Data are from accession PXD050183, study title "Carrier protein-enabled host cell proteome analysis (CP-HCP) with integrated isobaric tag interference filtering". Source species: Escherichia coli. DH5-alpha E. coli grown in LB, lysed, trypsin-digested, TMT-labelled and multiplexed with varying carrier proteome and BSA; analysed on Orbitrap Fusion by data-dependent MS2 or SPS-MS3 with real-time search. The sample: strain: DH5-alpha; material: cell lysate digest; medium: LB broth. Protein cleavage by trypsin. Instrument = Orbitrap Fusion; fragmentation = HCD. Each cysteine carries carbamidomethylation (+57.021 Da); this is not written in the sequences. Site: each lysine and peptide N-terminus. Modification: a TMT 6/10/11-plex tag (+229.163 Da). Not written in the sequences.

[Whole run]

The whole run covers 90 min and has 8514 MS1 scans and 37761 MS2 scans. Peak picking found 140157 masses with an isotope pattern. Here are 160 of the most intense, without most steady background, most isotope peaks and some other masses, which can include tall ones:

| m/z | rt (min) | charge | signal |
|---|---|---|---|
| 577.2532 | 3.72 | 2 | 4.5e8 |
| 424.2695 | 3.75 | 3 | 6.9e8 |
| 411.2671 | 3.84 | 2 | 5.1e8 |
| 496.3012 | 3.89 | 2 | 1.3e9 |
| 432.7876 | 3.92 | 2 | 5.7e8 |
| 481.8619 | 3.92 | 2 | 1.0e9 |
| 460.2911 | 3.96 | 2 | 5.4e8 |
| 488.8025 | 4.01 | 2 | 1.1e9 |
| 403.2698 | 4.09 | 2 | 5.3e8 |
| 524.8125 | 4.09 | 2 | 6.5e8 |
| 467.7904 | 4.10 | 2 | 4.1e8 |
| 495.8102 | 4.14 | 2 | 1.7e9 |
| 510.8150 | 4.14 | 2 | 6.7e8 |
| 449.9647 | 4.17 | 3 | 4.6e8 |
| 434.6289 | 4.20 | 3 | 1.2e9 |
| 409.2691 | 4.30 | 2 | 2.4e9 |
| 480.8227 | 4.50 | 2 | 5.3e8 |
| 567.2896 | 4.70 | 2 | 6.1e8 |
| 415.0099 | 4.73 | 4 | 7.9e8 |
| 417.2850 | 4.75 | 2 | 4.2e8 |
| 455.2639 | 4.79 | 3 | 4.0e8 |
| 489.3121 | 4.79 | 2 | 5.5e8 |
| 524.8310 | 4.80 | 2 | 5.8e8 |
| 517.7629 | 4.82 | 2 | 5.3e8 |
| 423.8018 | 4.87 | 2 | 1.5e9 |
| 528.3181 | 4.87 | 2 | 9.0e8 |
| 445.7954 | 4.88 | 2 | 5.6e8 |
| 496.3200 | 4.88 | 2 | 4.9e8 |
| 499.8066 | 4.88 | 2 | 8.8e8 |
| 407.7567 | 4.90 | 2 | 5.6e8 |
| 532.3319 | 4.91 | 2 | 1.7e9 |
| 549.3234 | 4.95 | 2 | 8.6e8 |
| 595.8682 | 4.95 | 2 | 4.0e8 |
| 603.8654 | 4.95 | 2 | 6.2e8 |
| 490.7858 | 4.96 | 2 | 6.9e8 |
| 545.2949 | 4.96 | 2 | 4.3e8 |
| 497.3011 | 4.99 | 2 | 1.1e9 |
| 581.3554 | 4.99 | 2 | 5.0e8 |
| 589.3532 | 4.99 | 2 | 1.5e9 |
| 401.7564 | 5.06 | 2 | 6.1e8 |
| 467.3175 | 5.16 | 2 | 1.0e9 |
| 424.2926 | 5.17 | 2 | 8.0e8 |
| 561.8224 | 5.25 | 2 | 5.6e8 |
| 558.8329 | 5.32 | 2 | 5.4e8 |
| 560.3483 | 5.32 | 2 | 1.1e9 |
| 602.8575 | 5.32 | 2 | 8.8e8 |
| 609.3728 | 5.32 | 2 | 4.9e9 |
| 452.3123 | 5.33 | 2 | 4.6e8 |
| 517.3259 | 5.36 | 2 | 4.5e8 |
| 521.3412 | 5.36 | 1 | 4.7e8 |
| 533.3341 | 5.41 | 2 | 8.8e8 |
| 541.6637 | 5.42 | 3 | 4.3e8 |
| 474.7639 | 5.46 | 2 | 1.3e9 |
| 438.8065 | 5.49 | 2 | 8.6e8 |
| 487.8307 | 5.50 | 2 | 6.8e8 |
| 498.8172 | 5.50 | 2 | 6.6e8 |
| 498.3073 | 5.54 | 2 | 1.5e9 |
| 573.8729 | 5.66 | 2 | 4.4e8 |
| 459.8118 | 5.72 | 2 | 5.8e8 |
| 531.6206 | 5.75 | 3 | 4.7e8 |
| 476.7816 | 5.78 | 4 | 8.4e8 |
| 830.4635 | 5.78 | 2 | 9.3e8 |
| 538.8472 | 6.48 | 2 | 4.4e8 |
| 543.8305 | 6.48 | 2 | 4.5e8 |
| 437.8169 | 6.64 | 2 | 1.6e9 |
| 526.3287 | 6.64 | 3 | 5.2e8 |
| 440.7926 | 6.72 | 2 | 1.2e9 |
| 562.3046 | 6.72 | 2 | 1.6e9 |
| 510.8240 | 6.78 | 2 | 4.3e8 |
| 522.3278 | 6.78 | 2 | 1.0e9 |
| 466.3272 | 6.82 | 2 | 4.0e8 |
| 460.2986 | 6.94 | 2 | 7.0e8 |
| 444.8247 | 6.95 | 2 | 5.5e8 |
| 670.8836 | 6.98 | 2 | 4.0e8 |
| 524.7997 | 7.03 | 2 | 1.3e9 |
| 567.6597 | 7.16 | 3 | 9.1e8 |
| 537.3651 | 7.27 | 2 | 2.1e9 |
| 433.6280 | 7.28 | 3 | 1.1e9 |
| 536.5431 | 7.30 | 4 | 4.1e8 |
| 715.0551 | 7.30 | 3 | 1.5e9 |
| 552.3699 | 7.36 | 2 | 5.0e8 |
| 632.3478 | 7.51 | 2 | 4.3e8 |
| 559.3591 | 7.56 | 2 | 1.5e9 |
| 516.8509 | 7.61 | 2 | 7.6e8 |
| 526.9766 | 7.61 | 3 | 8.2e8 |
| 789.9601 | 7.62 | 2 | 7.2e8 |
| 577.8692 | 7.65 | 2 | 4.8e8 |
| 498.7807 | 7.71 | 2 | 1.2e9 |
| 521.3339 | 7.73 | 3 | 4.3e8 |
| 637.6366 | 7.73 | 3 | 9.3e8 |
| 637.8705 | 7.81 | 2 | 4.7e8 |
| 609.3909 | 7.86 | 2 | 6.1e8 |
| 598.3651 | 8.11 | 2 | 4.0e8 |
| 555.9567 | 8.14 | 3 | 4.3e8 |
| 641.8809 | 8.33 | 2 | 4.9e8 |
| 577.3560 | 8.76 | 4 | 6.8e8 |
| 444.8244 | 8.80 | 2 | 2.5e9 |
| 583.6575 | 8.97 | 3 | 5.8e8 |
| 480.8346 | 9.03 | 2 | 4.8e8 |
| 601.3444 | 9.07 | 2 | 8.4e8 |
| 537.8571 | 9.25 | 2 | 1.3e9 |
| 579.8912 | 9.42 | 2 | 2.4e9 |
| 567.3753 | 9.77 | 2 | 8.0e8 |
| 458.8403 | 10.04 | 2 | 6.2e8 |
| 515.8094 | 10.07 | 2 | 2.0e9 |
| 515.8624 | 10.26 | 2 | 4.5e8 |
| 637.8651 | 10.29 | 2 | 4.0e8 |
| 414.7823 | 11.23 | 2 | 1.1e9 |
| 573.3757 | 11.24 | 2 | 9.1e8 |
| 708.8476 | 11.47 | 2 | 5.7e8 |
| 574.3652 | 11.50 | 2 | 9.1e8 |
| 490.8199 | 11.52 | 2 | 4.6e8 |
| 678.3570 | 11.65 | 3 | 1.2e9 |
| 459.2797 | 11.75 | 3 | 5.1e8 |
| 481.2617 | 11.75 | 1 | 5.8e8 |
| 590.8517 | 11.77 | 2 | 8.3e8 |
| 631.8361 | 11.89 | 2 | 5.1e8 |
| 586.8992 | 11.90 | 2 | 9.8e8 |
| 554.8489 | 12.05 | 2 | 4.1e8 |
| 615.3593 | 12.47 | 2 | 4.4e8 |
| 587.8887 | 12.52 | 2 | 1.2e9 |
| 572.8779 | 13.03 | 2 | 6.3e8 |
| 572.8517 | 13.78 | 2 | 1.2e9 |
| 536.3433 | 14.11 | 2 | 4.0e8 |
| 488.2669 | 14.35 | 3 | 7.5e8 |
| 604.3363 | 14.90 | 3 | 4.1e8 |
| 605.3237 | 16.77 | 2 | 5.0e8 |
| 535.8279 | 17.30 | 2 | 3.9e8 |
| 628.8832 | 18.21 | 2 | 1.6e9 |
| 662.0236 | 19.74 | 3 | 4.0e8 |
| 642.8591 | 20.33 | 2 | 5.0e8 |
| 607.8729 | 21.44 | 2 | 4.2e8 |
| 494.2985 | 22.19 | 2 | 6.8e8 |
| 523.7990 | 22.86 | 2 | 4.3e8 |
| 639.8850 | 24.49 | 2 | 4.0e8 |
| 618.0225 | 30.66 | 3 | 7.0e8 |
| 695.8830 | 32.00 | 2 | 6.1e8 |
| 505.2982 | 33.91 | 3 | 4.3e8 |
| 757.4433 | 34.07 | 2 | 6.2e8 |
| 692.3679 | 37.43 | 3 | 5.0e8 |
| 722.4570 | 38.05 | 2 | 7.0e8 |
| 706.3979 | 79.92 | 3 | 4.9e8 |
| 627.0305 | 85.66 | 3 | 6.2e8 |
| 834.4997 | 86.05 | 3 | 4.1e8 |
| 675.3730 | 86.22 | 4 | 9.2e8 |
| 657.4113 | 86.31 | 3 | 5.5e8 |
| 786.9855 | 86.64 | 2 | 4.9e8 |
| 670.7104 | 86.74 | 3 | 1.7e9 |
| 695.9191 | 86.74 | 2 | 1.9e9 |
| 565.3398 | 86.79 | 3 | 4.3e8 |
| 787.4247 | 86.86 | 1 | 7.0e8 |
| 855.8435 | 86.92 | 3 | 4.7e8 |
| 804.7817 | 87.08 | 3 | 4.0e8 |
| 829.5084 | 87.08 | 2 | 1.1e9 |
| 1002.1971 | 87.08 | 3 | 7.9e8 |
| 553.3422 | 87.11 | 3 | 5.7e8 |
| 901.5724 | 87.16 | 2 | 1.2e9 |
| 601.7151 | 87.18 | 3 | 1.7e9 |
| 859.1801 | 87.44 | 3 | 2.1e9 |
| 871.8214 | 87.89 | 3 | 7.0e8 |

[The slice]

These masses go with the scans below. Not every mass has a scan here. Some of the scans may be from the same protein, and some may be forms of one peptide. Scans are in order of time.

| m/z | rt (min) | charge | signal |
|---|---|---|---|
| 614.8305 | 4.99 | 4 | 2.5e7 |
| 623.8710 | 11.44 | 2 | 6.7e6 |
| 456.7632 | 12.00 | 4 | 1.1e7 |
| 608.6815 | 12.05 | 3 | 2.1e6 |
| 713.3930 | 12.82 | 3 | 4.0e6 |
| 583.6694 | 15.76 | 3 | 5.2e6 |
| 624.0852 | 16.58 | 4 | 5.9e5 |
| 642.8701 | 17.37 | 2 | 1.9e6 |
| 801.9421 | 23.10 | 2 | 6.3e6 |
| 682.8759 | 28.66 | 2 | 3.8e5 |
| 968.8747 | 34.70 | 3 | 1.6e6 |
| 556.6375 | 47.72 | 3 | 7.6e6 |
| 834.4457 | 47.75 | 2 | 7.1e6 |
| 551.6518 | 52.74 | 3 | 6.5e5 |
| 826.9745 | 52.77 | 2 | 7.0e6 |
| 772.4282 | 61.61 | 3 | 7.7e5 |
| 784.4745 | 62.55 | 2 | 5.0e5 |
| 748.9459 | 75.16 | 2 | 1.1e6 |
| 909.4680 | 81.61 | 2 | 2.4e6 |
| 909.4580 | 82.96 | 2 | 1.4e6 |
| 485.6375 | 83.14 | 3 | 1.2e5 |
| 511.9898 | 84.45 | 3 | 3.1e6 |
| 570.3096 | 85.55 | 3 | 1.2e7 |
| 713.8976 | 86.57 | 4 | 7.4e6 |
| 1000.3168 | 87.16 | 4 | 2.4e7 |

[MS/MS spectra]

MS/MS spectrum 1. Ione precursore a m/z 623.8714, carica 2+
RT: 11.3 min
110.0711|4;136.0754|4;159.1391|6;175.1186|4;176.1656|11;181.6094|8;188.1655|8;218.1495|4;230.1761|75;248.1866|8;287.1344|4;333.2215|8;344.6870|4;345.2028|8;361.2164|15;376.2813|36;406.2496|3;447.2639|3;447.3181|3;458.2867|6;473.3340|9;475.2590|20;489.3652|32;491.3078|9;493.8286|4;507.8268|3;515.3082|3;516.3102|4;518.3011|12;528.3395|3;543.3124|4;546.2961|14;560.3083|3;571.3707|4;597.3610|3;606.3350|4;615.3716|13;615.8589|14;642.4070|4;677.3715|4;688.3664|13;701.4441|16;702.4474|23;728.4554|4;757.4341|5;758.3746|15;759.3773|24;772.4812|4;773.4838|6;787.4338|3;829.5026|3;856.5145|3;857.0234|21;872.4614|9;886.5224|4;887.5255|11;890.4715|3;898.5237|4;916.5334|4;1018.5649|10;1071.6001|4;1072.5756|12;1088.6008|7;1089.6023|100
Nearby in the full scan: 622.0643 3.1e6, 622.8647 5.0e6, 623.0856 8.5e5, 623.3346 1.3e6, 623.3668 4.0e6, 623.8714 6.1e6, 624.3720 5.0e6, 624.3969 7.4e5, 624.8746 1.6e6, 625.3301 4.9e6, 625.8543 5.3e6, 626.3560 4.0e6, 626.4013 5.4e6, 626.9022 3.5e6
Rank 1: MNAPDIK (probable, 95%)
Identified fragments: 333.2215 = a(1), 361.2164 = b(1), 376.2813 = y(1), 447.2639 = a(2), 475.2590 = b(2), 489.3652 = y(2), 518.3011 = a(3), 546.2961 = b(3), 701.4441 = y(4), 758.3746 = b(5), 772.4812 = y(5), 886.5224 = y(6)

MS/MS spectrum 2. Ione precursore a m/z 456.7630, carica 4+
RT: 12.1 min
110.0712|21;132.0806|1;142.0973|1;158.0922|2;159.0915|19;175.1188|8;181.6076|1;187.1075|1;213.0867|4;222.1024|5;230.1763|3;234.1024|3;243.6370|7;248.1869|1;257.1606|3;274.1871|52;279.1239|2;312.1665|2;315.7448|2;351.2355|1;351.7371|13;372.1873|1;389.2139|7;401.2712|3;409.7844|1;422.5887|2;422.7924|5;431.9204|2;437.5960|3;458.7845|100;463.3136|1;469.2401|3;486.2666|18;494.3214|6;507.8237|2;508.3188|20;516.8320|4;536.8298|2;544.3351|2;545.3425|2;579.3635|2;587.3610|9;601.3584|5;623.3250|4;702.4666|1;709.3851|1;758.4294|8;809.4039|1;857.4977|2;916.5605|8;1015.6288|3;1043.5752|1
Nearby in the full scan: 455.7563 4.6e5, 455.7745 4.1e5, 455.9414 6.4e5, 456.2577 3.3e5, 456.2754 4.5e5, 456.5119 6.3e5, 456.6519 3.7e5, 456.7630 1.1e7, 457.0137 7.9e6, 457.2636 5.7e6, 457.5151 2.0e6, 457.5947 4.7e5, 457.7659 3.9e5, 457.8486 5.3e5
Rank 1: KDVDVWHPDVR (confident, 99%)
Identified fragments: 110.0712 = immonium H, 158.0922 = y(1)-17, 159.0915 = immonium W, 175.1188 = y(1), 213.0867 = PD internal, 243.6370 = y(4)^2, 257.1606 = y(2)-17, 274.1871 = y(2), 312.1665 = y(5)^2, 351.7371 = b(2)^2, 372.1873 = y(3)-17, 389.2139 = y(3), 401.2712 = b(3)^2, 458.7845 = b(4)^2, 469.2401 = y(4)-17, 486.2666 = y(4), 508.3188 = b(5)^2, 601.3584 = b(6)^2, 623.3250 = y(5), 702.4666 = b(2), 809.4039 = y(6), 916.5605 = b(4), 1015.6288 = b(5)

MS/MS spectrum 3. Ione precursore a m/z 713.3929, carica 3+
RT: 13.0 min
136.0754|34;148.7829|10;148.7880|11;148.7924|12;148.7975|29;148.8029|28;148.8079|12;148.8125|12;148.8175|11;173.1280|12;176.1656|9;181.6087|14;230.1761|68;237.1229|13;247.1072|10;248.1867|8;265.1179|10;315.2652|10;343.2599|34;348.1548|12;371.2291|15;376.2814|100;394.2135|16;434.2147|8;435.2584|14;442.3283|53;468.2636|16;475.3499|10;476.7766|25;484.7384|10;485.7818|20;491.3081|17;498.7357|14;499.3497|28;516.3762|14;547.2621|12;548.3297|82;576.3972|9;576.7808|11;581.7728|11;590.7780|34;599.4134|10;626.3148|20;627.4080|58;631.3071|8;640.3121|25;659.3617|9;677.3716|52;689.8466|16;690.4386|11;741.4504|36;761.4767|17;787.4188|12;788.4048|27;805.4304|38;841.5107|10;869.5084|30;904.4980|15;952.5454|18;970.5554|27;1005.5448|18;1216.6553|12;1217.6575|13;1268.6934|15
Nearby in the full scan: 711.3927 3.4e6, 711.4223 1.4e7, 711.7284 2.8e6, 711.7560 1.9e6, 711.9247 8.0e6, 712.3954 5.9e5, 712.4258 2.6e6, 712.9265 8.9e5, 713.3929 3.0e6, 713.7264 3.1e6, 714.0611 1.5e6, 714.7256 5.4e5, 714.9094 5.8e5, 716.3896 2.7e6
Rank 1: LVGQNQTYTVQEGDK (confident, 99%)
Identified fragments: 136.0754 = immonium Y, 237.1229 = TY-28 internal, 247.1072 = TY-18 internal, 265.1179 = TY internal, 315.2652 = a(1), 343.2599 = b(1), 376.2814 = y(1), 394.2135 = y(5)-18^2, 442.3283 = b(2), 491.3081 = y(2), 499.3497 = b(3), 548.3297 = y(3), 599.4134 = a(4), 627.4080 = b(4), 659.3617 = y(4)-18, 677.3716 = y(4), 741.4504 = b(5), 787.4188 = y(5)-18, 788.4048 = y(5)-17, 805.4304 = y(5), 841.5107 = a(6), 869.5084 = b(6), 904.4980 = y(6), 952.5454 = b(7)-18, 970.5554 = b(7), 1005.5448 = y(7), 1216.6553 = b(9)-18, 1217.6575 = b(9)-17

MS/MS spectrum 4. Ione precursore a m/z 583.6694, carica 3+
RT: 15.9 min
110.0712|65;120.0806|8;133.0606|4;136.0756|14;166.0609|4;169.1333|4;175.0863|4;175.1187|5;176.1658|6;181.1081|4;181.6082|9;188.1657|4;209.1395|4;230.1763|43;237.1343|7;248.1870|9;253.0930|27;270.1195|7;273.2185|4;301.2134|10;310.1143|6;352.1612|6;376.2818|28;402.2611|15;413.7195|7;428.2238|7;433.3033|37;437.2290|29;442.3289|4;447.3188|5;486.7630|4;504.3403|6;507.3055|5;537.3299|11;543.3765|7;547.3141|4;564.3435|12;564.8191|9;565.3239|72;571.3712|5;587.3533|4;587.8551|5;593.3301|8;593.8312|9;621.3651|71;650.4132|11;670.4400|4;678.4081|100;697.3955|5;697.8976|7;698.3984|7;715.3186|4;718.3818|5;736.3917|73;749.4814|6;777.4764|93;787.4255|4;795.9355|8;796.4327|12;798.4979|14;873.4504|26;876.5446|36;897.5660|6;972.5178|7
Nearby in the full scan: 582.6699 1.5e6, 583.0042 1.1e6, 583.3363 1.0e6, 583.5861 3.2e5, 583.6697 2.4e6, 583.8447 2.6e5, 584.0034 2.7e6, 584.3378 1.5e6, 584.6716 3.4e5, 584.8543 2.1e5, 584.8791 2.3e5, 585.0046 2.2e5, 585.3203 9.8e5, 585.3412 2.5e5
Rank 1: ATYIVVHDGMGK (confident, 99%)
Identified fragments: 110.0712 = immonium H, 136.0756 = immonium Y, 209.1395 = VH-28 internal, 237.1343 = VH internal, 253.0930 = HD internal, 273.2185 = a(1), 301.2134 = b(1), 310.1143 = HDG internal, 352.1612 = VHD internal, 376.2818 = y(1), 402.2611 = b(2), 428.2238 = y(6)-18^2, 433.3033 = y(2), 437.2290 = y(6)^2, 486.7630 = y(7)^2, 507.3055 = b(7)^2, 537.3299 = a(3), 547.3141 = b(3)-18, 564.3435 = y(3), 564.8191 = b(8)^2, 565.3239 = b(3), 593.3301 = b(9)^2, 593.8312 = b(9)^2+i, 621.3651 = y(4), 650.4132 = a(4), 678.4081 = b(4), 718.3818 = y(5)-18, 736.3917 = y(5), 749.4814 = a(5), 777.4764 = b(5), 873.4504 = y(6), 876.5446 = b(6), 972.5178 = y(7)

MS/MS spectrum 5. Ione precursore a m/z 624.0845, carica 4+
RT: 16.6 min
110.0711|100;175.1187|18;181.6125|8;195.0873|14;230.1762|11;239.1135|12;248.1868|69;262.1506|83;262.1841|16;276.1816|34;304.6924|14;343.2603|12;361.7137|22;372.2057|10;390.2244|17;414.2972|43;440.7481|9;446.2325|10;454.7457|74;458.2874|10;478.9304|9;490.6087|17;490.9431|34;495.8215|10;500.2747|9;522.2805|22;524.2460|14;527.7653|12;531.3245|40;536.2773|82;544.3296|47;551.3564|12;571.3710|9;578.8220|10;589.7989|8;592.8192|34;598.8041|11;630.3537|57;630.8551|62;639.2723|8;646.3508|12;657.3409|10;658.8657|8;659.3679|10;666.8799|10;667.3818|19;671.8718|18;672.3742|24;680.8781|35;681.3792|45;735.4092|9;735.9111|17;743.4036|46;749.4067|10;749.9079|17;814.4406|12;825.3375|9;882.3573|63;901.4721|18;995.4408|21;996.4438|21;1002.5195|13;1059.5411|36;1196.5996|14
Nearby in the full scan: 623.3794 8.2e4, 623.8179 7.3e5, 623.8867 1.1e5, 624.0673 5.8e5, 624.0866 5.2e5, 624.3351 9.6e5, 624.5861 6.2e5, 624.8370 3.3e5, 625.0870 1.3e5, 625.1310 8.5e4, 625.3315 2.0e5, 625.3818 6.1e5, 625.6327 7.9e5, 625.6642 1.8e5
Rank 1: LAHGNGEYLIHGTSAPDSVGLR (confident, 99%)
Identified fragments: 110.0711 = immonium H, 175.1187 = y(1), 195.0873 = HG internal, 276.1816 = b(3)^2, 304.6924 = b(4)^2, 343.2603 = b(1), 361.7137 = b(5)^2, 372.2057 = y(7)^2, 390.2244 = b(6)^2, 414.2972 = b(2), 446.2325 = b(7)-17^2, 454.7457 = b(7)^2, 478.9304 = b(11)^3, 527.7653 = b(8)-17^2, 531.3245 = y(5), 536.2773 = b(8)^2, 551.3564 = b(3), 589.7989 = y(12)-18^2, 592.8192 = b(9)^2, 598.8041 = y(12)^2, 646.3508 = y(6), 743.4036 = y(7), 814.4406 = y(8), 901.4721 = y(9), 1002.5195 = y(10), 1059.5411 = y(11), 1196.5996 = y(12)

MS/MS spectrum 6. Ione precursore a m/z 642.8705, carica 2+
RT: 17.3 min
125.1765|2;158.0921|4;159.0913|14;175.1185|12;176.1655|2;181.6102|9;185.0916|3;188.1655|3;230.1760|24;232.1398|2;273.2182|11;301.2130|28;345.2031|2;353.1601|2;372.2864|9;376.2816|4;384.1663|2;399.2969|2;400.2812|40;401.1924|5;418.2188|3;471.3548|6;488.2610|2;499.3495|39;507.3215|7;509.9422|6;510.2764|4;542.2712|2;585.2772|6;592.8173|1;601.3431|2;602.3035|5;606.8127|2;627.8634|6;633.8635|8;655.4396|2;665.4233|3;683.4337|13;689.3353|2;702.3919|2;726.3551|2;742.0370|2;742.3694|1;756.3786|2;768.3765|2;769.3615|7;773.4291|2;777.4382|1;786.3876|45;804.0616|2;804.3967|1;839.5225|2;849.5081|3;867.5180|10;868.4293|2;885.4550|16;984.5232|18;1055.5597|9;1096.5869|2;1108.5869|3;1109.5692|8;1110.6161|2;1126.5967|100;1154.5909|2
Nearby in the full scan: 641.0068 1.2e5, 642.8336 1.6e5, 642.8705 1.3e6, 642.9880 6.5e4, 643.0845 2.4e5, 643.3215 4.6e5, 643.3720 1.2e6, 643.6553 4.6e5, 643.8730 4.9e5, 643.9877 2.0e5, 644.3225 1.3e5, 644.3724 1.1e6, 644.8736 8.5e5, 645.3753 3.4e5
Rank 1: AVVPSPSWGR (confident, 99%)
Identified fragments: 158.0921 = y(1)-17, 159.0913 = immonium W, 175.1185 = y(1), 185.0916 = PS internal, 232.1398 = y(2), 401.1924 = y(3)-17, 418.2188 = y(3), 585.2772 = y(5)-17, 602.3035 = y(5), 633.8635 = precursor-18^2, 665.4233 = b(5)-18, 683.4337 = b(5), 689.3353 = y(6), 768.3765 = y(7)-18, 769.3615 = y(7)-17, 786.3876 = y(7), 839.5225 = a(7), 849.5081 = b(7)-18, 867.5180 = b(7), 868.4293 = y(8)-17, 885.4550 = y(8), 984.5232 = y(9), 1110.6161 = b(9)

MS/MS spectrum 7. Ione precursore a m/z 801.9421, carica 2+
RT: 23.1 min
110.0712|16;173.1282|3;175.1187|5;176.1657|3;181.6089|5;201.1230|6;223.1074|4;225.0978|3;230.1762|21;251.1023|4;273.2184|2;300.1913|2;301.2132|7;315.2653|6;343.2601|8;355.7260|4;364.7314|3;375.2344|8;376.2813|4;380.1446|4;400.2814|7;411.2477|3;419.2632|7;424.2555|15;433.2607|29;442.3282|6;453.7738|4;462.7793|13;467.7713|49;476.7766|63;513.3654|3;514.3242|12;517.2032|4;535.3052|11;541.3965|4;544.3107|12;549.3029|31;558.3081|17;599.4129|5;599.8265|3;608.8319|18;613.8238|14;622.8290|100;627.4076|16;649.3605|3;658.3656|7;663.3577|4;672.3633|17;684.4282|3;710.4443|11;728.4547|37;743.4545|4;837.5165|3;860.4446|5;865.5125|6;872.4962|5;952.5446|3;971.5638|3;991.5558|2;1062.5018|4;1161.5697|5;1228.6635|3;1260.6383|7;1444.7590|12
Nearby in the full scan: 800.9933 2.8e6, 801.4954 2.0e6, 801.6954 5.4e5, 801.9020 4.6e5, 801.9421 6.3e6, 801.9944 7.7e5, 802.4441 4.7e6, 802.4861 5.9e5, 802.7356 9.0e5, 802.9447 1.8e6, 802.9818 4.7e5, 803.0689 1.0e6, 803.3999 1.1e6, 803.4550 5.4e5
Rank 1: AVNITHSYEVVAA (probable, 90%)
Identified fragments: 110.0712 = immonium H, 223.1074 = SY-28 internal, 225.0978 = HS internal, 251.1023 = SY internal, 273.2184 = a(1), 301.2132 = b(1), 380.1446 = SYE internal, 400.2814 = b(2), 424.2555 = b(6)-18^2, 433.2607 = b(6)^2, 467.7713 = b(7)-18^2, 476.7766 = b(7)^2, 514.3242 = b(3), 517.2032 = HSYE internal, 549.3029 = b(8)-18^2, 558.3081 = b(8)^2, 599.4129 = a(4), 613.8238 = b(9)-18^2, 622.8290 = b(9)^2, 627.4076 = b(4), 663.3577 = b(10)-18^2, 672.3633 = b(10)^2, 710.4443 = b(5)-18, 728.4547 = b(5), 837.5165 = a(6), 865.5125 = b(6), 952.5446 = b(7)

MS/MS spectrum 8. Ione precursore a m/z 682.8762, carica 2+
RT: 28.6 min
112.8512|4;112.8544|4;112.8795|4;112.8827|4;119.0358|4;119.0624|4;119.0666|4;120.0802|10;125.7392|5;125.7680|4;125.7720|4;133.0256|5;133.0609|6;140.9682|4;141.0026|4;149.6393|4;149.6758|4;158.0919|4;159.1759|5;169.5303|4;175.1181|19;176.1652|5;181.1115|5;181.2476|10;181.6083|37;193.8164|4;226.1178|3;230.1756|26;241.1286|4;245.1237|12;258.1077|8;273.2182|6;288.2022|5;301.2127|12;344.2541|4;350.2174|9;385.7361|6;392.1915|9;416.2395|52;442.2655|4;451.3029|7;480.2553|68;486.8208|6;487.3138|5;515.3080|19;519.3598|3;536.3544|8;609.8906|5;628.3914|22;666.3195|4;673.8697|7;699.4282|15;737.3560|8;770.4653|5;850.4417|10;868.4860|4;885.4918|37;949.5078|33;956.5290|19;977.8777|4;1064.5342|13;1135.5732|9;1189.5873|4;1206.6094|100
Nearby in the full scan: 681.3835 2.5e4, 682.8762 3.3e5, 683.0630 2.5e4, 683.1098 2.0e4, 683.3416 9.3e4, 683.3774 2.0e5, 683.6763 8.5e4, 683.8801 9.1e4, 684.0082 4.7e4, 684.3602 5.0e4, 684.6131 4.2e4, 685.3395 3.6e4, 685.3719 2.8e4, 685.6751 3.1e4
Rank 1: ADVLAADAFSR (confident, 99%)
Identified fragments: 120.0802 = immonium F, 158.0919 = y(1)-17, 175.1181 = y(1), 245.1237 = y(2)-17, 258.1077 = AAD internal, 301.2127 = b(1), 392.1915 = y(3)-17, 416.2395 = b(2), 480.2553 = y(4), 487.3138 = a(3), 515.3080 = b(3), 628.3914 = b(4), 666.3195 = y(6), 673.8697 = precursor-18^2, 699.4282 = b(5), 737.3560 = y(7), 770.4653 = b(6), 850.4417 = y(8), 885.4918 = b(7), 949.5078 = y(9), 956.5290 = b(8), 1064.5342 = y(10)

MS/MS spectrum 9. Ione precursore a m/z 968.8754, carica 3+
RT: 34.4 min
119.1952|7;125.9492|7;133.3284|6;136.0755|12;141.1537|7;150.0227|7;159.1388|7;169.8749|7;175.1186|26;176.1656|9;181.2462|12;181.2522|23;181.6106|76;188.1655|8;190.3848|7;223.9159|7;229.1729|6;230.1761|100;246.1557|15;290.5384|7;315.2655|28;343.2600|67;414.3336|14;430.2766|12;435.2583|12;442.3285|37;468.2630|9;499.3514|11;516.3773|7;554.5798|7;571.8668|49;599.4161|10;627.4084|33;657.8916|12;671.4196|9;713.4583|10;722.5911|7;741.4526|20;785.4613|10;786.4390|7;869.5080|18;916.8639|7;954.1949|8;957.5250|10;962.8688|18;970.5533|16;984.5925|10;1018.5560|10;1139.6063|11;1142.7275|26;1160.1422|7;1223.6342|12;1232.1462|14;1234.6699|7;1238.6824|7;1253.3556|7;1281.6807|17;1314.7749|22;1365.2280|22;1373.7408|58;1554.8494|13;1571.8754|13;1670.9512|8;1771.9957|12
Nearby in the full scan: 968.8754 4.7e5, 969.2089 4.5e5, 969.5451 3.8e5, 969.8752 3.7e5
Relative to scan 3, this peptide measures about 766.45 Da heavier. The peaks in common include scan 3's b(1), b(2), b(3), b(4), b(5), b(6) and b(7). Moved by the same mass: that scan's y(1) to 1142.7275 (y(8) here), y(3) to 1314.7749 (y(10) here), y(5) to 1571.8754 (y(12) here), y(6) to 1670.9512 (y(13) here), y(7) to 1771.9957 (y(14) here).
Rank 1: LVGQNQTYTVQEGDKNLQAIAR (confident, 99%)
Identified fragments: 136.0755 = immonium Y, 175.1186 = y(1), 246.1557 = y(2), 315.2655 = a(1), 343.2600 = b(1), 414.3336 = a(2), 430.2766 = y(4), 442.3285 = b(2), 499.3514 = b(3), 571.8668 = y(8)^2, 627.4084 = b(4), 657.8916 = y(10)^2, 671.4196 = y(6), 713.4583 = a(5), 741.4526 = b(5), 785.4613 = y(7), 786.4390 = y(12)^2, 869.5080 = b(6), 962.8688 = precursor-18^3, 970.5533 = b(7), 1018.5560 = y(16)^2, 1139.6063 = y(18)^2, 1142.7275 = y(8), 1223.6342 = y(20)-17^2, 1232.1462 = y(20)^2, 1234.6699 = b(9), 1281.6807 = y(21)^2, 1314.7749 = y(10), 1554.8494 = y(12)-17, 1571.8754 = y(12), 1670.9512 = y(13), 1771.9957 = y(14)

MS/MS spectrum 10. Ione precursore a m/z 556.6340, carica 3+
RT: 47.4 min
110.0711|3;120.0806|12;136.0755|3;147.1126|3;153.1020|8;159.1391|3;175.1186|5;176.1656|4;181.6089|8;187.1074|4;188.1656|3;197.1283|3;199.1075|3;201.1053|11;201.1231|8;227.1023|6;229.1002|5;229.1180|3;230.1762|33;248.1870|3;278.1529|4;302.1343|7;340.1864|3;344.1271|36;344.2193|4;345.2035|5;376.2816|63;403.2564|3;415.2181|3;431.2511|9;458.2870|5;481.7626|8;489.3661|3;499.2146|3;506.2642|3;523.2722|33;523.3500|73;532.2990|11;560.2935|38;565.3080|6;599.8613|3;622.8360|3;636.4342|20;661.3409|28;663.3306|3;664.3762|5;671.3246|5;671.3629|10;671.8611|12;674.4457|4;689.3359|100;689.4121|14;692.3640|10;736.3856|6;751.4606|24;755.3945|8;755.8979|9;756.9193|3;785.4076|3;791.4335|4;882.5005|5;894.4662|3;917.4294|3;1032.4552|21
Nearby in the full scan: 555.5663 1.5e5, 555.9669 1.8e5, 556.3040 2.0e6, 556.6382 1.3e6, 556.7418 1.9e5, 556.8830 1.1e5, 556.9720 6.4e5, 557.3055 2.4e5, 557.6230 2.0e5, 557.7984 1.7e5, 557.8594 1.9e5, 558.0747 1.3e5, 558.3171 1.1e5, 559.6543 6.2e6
Rank 1: GGSEEPMDLFK (confident, 99%)
Identified fragments: 120.0806 = immonium F, 344.2193 = b(2), 376.2816 = y(1), 403.2564 = a(3), 431.2511 = b(3), 481.7626 = y(6)-17^2, 523.3500 = y(2), 532.2990 = a(4), 560.2935 = b(4), 636.4342 = y(3), 661.3409 = a(5), 671.3246 = b(5)-18, 689.3359 = b(5), 751.4606 = y(4), 882.5005 = y(5), 917.4294 = b(7), 1032.4552 = b(8)

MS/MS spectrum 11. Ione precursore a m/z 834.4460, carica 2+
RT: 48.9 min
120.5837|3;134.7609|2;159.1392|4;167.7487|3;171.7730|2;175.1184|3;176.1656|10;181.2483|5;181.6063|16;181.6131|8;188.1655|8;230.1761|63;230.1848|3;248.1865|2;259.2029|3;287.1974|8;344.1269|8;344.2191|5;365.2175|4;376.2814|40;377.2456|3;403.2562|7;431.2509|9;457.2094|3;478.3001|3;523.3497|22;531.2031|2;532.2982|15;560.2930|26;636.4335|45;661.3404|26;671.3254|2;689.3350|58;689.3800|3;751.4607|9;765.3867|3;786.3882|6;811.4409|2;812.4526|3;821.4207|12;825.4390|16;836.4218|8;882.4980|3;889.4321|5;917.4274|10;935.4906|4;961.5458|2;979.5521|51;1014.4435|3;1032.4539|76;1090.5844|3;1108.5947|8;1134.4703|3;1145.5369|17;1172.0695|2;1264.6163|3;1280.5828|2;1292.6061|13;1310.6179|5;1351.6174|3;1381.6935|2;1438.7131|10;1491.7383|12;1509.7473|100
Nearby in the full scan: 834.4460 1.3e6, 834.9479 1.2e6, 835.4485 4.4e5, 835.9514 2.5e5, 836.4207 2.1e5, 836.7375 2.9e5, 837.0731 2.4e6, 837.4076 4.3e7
Same neutral mass as scan 10, at another charge, but 2 min later. The peaks in common include scan 10's b(5), b(7), b(8), y(1), y(2), y(3), y(4) and y(5).
Rank 1: GGSEEPMDLFK (confident, 99%)
Identified fragments: 259.2029 = a(1), 287.1974 = b(1), 344.1269 = PMD internal, 344.2191 = b(2), 376.2814 = y(1), 403.2562 = a(3), 431.2509 = b(3), 523.3497 = y(2), 532.2982 = a(4), 560.2930 = b(4), 636.4335 = y(3), 661.3404 = a(5), 671.3254 = b(5)-18, 689.3350 = b(5), 751.4607 = y(4), 786.3882 = b(6), 825.4390 = precursor-18^2, 882.4980 = y(5), 889.4321 = a(7), 917.4274 = b(7), 961.5458 = y(6)-18, 979.5521 = y(6), 1014.4435 = b(8)-18, 1032.4539 = b(8), 1090.5844 = y(7)-18, 1108.5947 = y(7), 1145.5369 = b(9), 1264.6163 = a(10), 1292.6061 = b(10), 1381.6935 = y(10)

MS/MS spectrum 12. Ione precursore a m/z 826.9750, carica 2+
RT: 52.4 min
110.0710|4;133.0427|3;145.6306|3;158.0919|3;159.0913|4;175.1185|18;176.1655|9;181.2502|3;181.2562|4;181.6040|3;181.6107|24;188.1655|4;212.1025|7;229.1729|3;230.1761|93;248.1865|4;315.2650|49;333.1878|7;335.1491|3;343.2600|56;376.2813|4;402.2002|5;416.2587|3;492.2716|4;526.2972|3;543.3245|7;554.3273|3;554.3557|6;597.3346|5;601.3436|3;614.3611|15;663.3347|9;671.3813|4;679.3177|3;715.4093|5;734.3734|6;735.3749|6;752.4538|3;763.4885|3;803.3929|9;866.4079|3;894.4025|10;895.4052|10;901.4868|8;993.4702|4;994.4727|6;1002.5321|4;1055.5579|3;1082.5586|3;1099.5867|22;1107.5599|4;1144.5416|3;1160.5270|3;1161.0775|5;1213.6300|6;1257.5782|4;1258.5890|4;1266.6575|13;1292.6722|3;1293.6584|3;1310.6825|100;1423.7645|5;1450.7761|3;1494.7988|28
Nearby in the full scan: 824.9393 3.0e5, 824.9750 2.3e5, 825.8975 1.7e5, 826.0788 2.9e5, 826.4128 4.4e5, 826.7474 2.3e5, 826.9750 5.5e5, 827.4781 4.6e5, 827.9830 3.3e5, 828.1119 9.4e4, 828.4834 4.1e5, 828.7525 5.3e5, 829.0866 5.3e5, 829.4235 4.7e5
Rank 1: IPNPTWTPTAGIR (confident, 99%)
Identified fragments: 158.0919 = y(1)-17, 159.0913 = immonium W, 175.1185 = y(1), 212.1025 = PN internal, 416.2587 = y(4), 597.3346 = y(6)-17, 614.3611 = y(6), 715.4093 = y(7), 752.4538 = b(5), 901.4868 = y(8), 1002.5321 = y(9), 1082.5586 = y(10)-17, 1099.5867 = y(10), 1213.6300 = y(11), 1292.6722 = y(12)-18, 1293.6584 = y(12)-17, 1310.6825 = y(12)

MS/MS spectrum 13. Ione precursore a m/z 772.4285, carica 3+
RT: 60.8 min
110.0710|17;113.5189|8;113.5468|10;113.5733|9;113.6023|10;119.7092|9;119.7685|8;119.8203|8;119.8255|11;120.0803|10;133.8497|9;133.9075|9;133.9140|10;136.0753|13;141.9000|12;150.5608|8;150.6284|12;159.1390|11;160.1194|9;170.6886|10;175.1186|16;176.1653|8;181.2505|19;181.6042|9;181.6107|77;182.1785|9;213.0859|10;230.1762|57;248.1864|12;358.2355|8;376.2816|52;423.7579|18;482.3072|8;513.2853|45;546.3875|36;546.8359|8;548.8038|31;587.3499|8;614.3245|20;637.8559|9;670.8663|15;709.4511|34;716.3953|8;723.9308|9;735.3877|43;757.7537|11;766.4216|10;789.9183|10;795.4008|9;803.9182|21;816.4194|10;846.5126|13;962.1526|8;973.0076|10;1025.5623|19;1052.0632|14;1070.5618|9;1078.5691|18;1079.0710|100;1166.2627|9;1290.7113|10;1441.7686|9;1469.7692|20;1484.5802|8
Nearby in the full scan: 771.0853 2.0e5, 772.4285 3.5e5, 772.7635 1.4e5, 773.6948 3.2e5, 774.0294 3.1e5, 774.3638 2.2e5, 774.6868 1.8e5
Rank 1: GREPQLDAMLEHYGIK (confident, 99%)
Identified fragments: 110.0710 = immonium H, 136.0753 = immonium Y, 376.2816 = y(1), 423.7579 = y(5)^2, 513.2853 = b(7)^2, 546.3875 = y(3), 548.8038 = b(8)^2, 614.3245 = b(9)^2, 670.8663 = b(10)^2, 709.4511 = y(4), 735.3877 = b(11)^2, 766.4216 = precursor-18^3, 795.4008 = b(12)-17^2, 803.9182 = b(12)^2, 846.5126 = y(5), 1025.5623 = b(7), 1290.7113 = y(9), 1441.7686 = a(11), 1469.7692 = b(11)

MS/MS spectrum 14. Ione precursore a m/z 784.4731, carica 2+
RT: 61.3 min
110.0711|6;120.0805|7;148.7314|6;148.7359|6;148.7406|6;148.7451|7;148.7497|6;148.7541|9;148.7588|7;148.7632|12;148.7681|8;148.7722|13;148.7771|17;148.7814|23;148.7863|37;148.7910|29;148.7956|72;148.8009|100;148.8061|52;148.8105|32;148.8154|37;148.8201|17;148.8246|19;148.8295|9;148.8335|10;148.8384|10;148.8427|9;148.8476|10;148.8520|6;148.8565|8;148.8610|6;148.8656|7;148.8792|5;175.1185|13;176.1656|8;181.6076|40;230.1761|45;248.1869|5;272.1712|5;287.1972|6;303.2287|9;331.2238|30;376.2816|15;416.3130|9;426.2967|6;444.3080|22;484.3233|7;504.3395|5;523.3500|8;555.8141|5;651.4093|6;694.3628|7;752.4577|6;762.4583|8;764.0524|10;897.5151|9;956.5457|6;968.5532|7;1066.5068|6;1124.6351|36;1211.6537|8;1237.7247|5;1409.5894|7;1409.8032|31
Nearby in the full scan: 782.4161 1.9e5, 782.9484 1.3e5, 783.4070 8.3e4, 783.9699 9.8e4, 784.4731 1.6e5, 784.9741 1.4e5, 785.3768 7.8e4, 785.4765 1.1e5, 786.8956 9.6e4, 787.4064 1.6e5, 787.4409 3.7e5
Rank 1: TLPAGFTQFK (confident, 99%)
Identified fragments: 120.0805 = immonium F, 303.2287 = a(1), 331.2238 = b(1), 376.2816 = y(1), 416.3130 = a(2), 426.2967 = b(2)-18, 444.3080 = b(2), 523.3500 = y(2), 651.4093 = y(3), 752.4577 = y(4), 956.5457 = y(6), 1124.6351 = y(8), 1237.7247 = y(9)

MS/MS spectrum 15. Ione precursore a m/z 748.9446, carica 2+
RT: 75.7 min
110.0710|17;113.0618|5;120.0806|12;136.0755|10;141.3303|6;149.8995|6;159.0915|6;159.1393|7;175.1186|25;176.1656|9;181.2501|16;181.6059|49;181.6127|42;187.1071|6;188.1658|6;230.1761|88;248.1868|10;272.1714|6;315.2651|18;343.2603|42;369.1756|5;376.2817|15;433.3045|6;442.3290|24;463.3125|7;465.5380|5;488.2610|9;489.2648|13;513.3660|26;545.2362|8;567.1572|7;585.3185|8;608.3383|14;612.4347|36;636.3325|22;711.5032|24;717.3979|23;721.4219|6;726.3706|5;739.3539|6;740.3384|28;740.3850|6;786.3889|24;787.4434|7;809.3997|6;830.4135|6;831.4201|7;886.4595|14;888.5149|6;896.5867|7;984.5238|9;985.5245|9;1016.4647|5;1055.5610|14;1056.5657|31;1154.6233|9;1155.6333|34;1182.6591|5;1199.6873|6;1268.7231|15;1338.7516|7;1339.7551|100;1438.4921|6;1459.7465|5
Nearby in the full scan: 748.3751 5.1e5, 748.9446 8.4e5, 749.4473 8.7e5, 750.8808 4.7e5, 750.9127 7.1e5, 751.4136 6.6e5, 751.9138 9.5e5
Relative to scan 6, the neutral mass is about 212.15 Da heavier. Shared peaks include scan 6's y(1), y(7) and y(9).
Rank 1: LVAVVPSPSWGR (confident, 99%)
Identified fragments: 159.0915 = immonium W, 175.1186 = y(1), 315.2651 = a(1), 343.2603 = b(1), 369.1756 = PSPS internal, 442.3290 = b(2), 513.3660 = b(3), 612.4347 = b(4), 711.5032 = b(5), 786.3889 = y(7), 984.5238 = y(9), 985.5245 = y(9)+i, 1055.5610 = y(10), 1154.6233 = y(11)

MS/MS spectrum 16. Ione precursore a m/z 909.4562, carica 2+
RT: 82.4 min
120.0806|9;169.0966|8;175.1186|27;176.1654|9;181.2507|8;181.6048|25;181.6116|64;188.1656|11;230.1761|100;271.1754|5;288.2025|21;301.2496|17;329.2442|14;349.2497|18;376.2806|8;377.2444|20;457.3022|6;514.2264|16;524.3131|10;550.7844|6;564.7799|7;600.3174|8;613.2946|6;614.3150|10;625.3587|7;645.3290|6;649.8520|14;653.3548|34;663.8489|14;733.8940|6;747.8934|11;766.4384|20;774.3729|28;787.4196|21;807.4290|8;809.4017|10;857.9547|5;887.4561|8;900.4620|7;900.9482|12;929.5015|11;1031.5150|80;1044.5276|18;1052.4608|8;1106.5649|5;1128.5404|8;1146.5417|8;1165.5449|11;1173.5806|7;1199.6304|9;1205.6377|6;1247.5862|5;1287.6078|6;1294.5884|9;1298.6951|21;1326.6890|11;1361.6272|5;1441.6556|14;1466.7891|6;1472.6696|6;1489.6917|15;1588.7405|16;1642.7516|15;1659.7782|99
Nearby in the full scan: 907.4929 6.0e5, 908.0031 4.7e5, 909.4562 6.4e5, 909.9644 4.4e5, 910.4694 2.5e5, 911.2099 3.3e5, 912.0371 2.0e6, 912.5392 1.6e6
Rank 1: FFELYDENNELR (confident, 99%)
Identified fragments: 120.0806 = immonium F, 175.1186 = y(1), 271.1754 = y(2)-17, 288.2025 = y(2), 377.2444 = b(1), 524.3131 = b(2), 625.3587 = a(3), 645.3290 = y(5), 653.3548 = b(3), 766.4384 = b(4), 774.3729 = y(6), 929.5015 = b(5), 1044.5276 = b(6), 1052.4608 = y(8), 1165.5449 = y(9), 1173.5806 = b(7), 1287.6078 = b(8), 1294.5884 = y(10), 1441.6556 = y(11)

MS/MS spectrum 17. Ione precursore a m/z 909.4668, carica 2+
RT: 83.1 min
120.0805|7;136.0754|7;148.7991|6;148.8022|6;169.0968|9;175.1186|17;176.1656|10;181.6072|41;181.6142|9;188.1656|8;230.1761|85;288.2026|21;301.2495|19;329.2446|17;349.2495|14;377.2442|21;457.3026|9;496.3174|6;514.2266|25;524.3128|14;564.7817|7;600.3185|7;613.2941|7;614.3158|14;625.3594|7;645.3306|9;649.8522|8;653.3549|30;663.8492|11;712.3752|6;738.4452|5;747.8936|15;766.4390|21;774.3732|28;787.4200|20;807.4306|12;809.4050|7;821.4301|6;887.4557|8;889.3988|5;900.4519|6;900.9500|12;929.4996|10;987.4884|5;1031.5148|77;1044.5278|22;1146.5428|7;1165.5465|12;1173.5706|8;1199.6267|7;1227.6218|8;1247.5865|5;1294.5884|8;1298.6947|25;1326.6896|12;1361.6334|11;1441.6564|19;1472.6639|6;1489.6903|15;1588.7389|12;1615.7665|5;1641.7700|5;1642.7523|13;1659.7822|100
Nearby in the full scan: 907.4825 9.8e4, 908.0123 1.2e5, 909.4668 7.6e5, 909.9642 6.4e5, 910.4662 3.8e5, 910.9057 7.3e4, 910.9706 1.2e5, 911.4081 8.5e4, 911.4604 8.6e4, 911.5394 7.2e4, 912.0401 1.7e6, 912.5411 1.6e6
Same precursor as scan 16. Recurring here: that scan's b(7), y(1), y(2), y(5), y(6), y(9), y(10) and y(11).
Rank 1: FFELYDENNELR (probable, 90%)
Identified fragments: 120.0805 = immonium F, 136.0754 = immonium Y, 175.1186 = y(1), 288.2026 = y(2), 625.3594 = a(3), 645.3306 = y(5), 653.3549 = b(3), 766.4390 = b(4), 774.3732 = y(6), 889.3988 = y(7), 929.4996 = b(5), 1044.5278 = b(6), 1165.5465 = y(9), 1173.5706 = b(7), 1294.5884 = y(10), 1441.6564 = y(11)

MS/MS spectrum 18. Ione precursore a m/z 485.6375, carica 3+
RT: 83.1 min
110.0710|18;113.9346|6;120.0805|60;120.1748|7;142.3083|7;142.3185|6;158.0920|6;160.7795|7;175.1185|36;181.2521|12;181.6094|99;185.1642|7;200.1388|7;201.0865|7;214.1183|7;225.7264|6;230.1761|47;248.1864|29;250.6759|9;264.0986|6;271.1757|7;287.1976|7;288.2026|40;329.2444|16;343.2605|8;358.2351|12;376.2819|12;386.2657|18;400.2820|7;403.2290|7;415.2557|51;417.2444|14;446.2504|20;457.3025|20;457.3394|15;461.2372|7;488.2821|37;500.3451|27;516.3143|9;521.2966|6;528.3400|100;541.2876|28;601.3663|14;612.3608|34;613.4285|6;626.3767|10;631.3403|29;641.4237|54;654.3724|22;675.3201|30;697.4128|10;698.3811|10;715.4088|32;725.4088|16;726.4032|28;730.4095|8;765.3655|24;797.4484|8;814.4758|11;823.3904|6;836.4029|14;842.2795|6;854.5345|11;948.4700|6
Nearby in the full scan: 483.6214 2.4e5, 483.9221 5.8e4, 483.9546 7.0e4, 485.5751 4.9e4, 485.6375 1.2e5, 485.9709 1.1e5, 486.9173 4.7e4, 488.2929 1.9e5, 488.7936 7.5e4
Rank 1: QGIIVNLAELR (confident, 99%)
Identified fragments: 158.0920 = y(1)-17, 175.1185 = y(1), 271.1757 = y(2)-17, 288.2026 = y(2), 415.2557 = b(2), 417.2444 = y(3), 488.2821 = y(4), 500.3451 = a(3), 528.3400 = b(3), 601.3663 = y(5), 641.4237 = b(4), 698.3811 = y(6)-17, 715.4088 = y(6), 797.4484 = y(7)-17, 814.4758 = y(7), 854.5345 = b(6)

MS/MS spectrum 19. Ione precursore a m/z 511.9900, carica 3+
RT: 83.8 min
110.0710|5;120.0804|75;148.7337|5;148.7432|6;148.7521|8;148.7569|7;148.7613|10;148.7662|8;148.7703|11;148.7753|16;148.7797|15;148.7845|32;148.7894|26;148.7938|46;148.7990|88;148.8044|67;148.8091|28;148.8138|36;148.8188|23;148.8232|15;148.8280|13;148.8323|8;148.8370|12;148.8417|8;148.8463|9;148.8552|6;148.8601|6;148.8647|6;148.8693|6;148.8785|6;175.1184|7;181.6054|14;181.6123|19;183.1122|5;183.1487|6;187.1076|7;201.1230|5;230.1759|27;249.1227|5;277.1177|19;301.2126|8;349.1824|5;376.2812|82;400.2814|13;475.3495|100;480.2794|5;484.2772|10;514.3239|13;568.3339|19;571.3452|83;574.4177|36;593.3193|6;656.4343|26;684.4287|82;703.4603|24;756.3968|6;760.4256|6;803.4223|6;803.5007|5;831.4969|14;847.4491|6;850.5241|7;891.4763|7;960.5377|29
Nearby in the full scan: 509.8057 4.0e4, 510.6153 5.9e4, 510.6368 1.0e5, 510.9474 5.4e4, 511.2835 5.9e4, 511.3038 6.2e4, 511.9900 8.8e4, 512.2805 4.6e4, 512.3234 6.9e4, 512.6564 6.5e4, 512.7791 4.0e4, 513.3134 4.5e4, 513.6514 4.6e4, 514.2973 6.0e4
Rank 1: AVNGLFEVVK (confident, 99%)
Identified fragments: 120.0804 = immonium F, 301.2126 = b(1), 376.2812 = y(1), 400.2814 = b(2), 475.3495 = y(2), 514.3239 = b(3), 571.3452 = b(4), 574.4177 = y(3), 656.4343 = a(5), 684.4287 = b(5), 703.4603 = y(4), 803.5007 = a(6), 831.4969 = b(6), 850.5241 = y(5), 960.5377 = b(7)

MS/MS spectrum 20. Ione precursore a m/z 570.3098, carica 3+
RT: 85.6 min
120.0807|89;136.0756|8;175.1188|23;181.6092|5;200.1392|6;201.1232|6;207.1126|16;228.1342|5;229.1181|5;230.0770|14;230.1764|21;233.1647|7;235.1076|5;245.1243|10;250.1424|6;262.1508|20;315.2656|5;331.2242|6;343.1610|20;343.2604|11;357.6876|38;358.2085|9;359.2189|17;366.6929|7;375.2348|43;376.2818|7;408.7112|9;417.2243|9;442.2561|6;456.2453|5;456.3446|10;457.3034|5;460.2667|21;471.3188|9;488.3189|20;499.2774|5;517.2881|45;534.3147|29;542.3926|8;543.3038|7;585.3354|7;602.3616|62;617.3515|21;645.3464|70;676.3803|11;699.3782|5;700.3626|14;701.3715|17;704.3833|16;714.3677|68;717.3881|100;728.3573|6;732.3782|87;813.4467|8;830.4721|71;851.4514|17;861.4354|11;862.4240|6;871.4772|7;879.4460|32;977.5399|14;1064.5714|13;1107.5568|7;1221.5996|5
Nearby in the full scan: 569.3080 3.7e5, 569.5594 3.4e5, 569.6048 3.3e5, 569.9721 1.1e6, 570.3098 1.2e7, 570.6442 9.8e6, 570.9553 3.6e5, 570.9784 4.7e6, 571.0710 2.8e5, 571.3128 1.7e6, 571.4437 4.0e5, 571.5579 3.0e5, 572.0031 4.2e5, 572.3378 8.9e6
Rank 1: ETGQSFLDNILSR (confident, 99%)
Identified fragments: 120.0807 = immonium F, 175.1188 = y(1), 200.1392 = NI-28 internal, 201.1232 = LS internal, 207.1126 = SF-28 internal, 228.1342 = NI internal, 229.1181 = LD internal, 230.0770 = DN internal, 235.1076 = SF internal, 245.1243 = y(2)-17, 262.1508 = y(2), 343.1610 = LDN internal, 358.2085 = y(3)-17, 375.2348 = y(3), 417.2243 = y(11)^3, 456.2453 = LDNI internal, 488.3189 = y(4), 585.3354 = y(5)-17, 602.3616 = y(5), 645.3464 = b(4), 699.3782 = y(6)-18, 700.3626 = y(6)-17, 714.3677 = b(5)-18, 717.3881 = y(6), 732.3782 = b(5), 813.4467 = y(7)-17, 830.4721 = y(7), 851.4514 = a(6), 861.4354 = b(6)-18, 879.4460 = b(6), 977.5399 = y(8), 1064.5714 = y(9), 1107.5568 = b(8), 1221.5996 = b(9)

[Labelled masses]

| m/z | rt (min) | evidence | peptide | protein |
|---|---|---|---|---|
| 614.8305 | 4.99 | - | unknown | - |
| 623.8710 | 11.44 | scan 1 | MNAPDIK | ynhG |
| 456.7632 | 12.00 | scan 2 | KDVDVWHPDVR | prlC |
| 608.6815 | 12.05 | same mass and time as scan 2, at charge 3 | KDVDVWHPDVR | prlC |
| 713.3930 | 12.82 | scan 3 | LVGQNQTYTVQEGDK | ynhG |
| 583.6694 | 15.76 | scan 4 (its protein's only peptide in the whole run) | ATYIVVHDGMGK | yfcD (rests on one peptide) |
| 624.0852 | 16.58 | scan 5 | LAHGNGEYLIHGTSAPDSVGLR | ynhG |
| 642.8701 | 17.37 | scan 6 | AVVPSPSWGR | prlC |
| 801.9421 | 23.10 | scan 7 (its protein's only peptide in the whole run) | AVNITHSYEVVAA | yhfA (rests on one peptide) |
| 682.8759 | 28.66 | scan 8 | ADVLAADAFSR | prlC |
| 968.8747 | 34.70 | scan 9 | LVGQNQTYTVQEGDKNLQAIAR | ynhG |
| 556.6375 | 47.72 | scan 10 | GGSEEPMDLFK | prlC |
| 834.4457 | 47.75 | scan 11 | GGSEEPMDLFK | prlC |
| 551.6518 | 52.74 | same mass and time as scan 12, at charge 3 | IPNPTWTPTAGIR | ynhG |
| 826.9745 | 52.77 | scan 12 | IPNPTWTPTAGIR | ynhG |
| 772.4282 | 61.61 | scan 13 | GREPQLDAMLEHYGIK | prlC |
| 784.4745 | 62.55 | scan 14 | TLPAGFTQFK | ynhG |
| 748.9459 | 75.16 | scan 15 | LVAVVPSPSWGR | prlC |
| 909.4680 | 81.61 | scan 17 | FFELYDENNELR | prlC |
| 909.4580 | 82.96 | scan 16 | FFELYDENNELR | prlC |
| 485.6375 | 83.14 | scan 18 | QGIIVNLAELR | ynhG |
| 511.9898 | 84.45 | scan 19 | AVNGLFEVVK | prlC |
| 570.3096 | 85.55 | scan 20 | ETGQSFLDNILSR | prlC |
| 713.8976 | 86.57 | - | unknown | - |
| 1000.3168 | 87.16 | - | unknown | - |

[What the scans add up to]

- Scans 1, 3, 5, 9, 12, 14 and 18: 7 peptides of Probable L,D-transpeptidase YnhG (ynhG, P76193). These scans cover residues 35-56, 96-106, 142-154, 183-204, 212-218 and 269-278 of its 334 residues.
- Scans 2, 6, 8, 10, 11, 13, 15, 16, 17, 19 and 20: 9 peptides of Oligopeptidase A (prlC, P27298). These scans cover residues 362-371, 382-404, 583-594, 617-627, 637-660 and 664-679 of its 680 residues.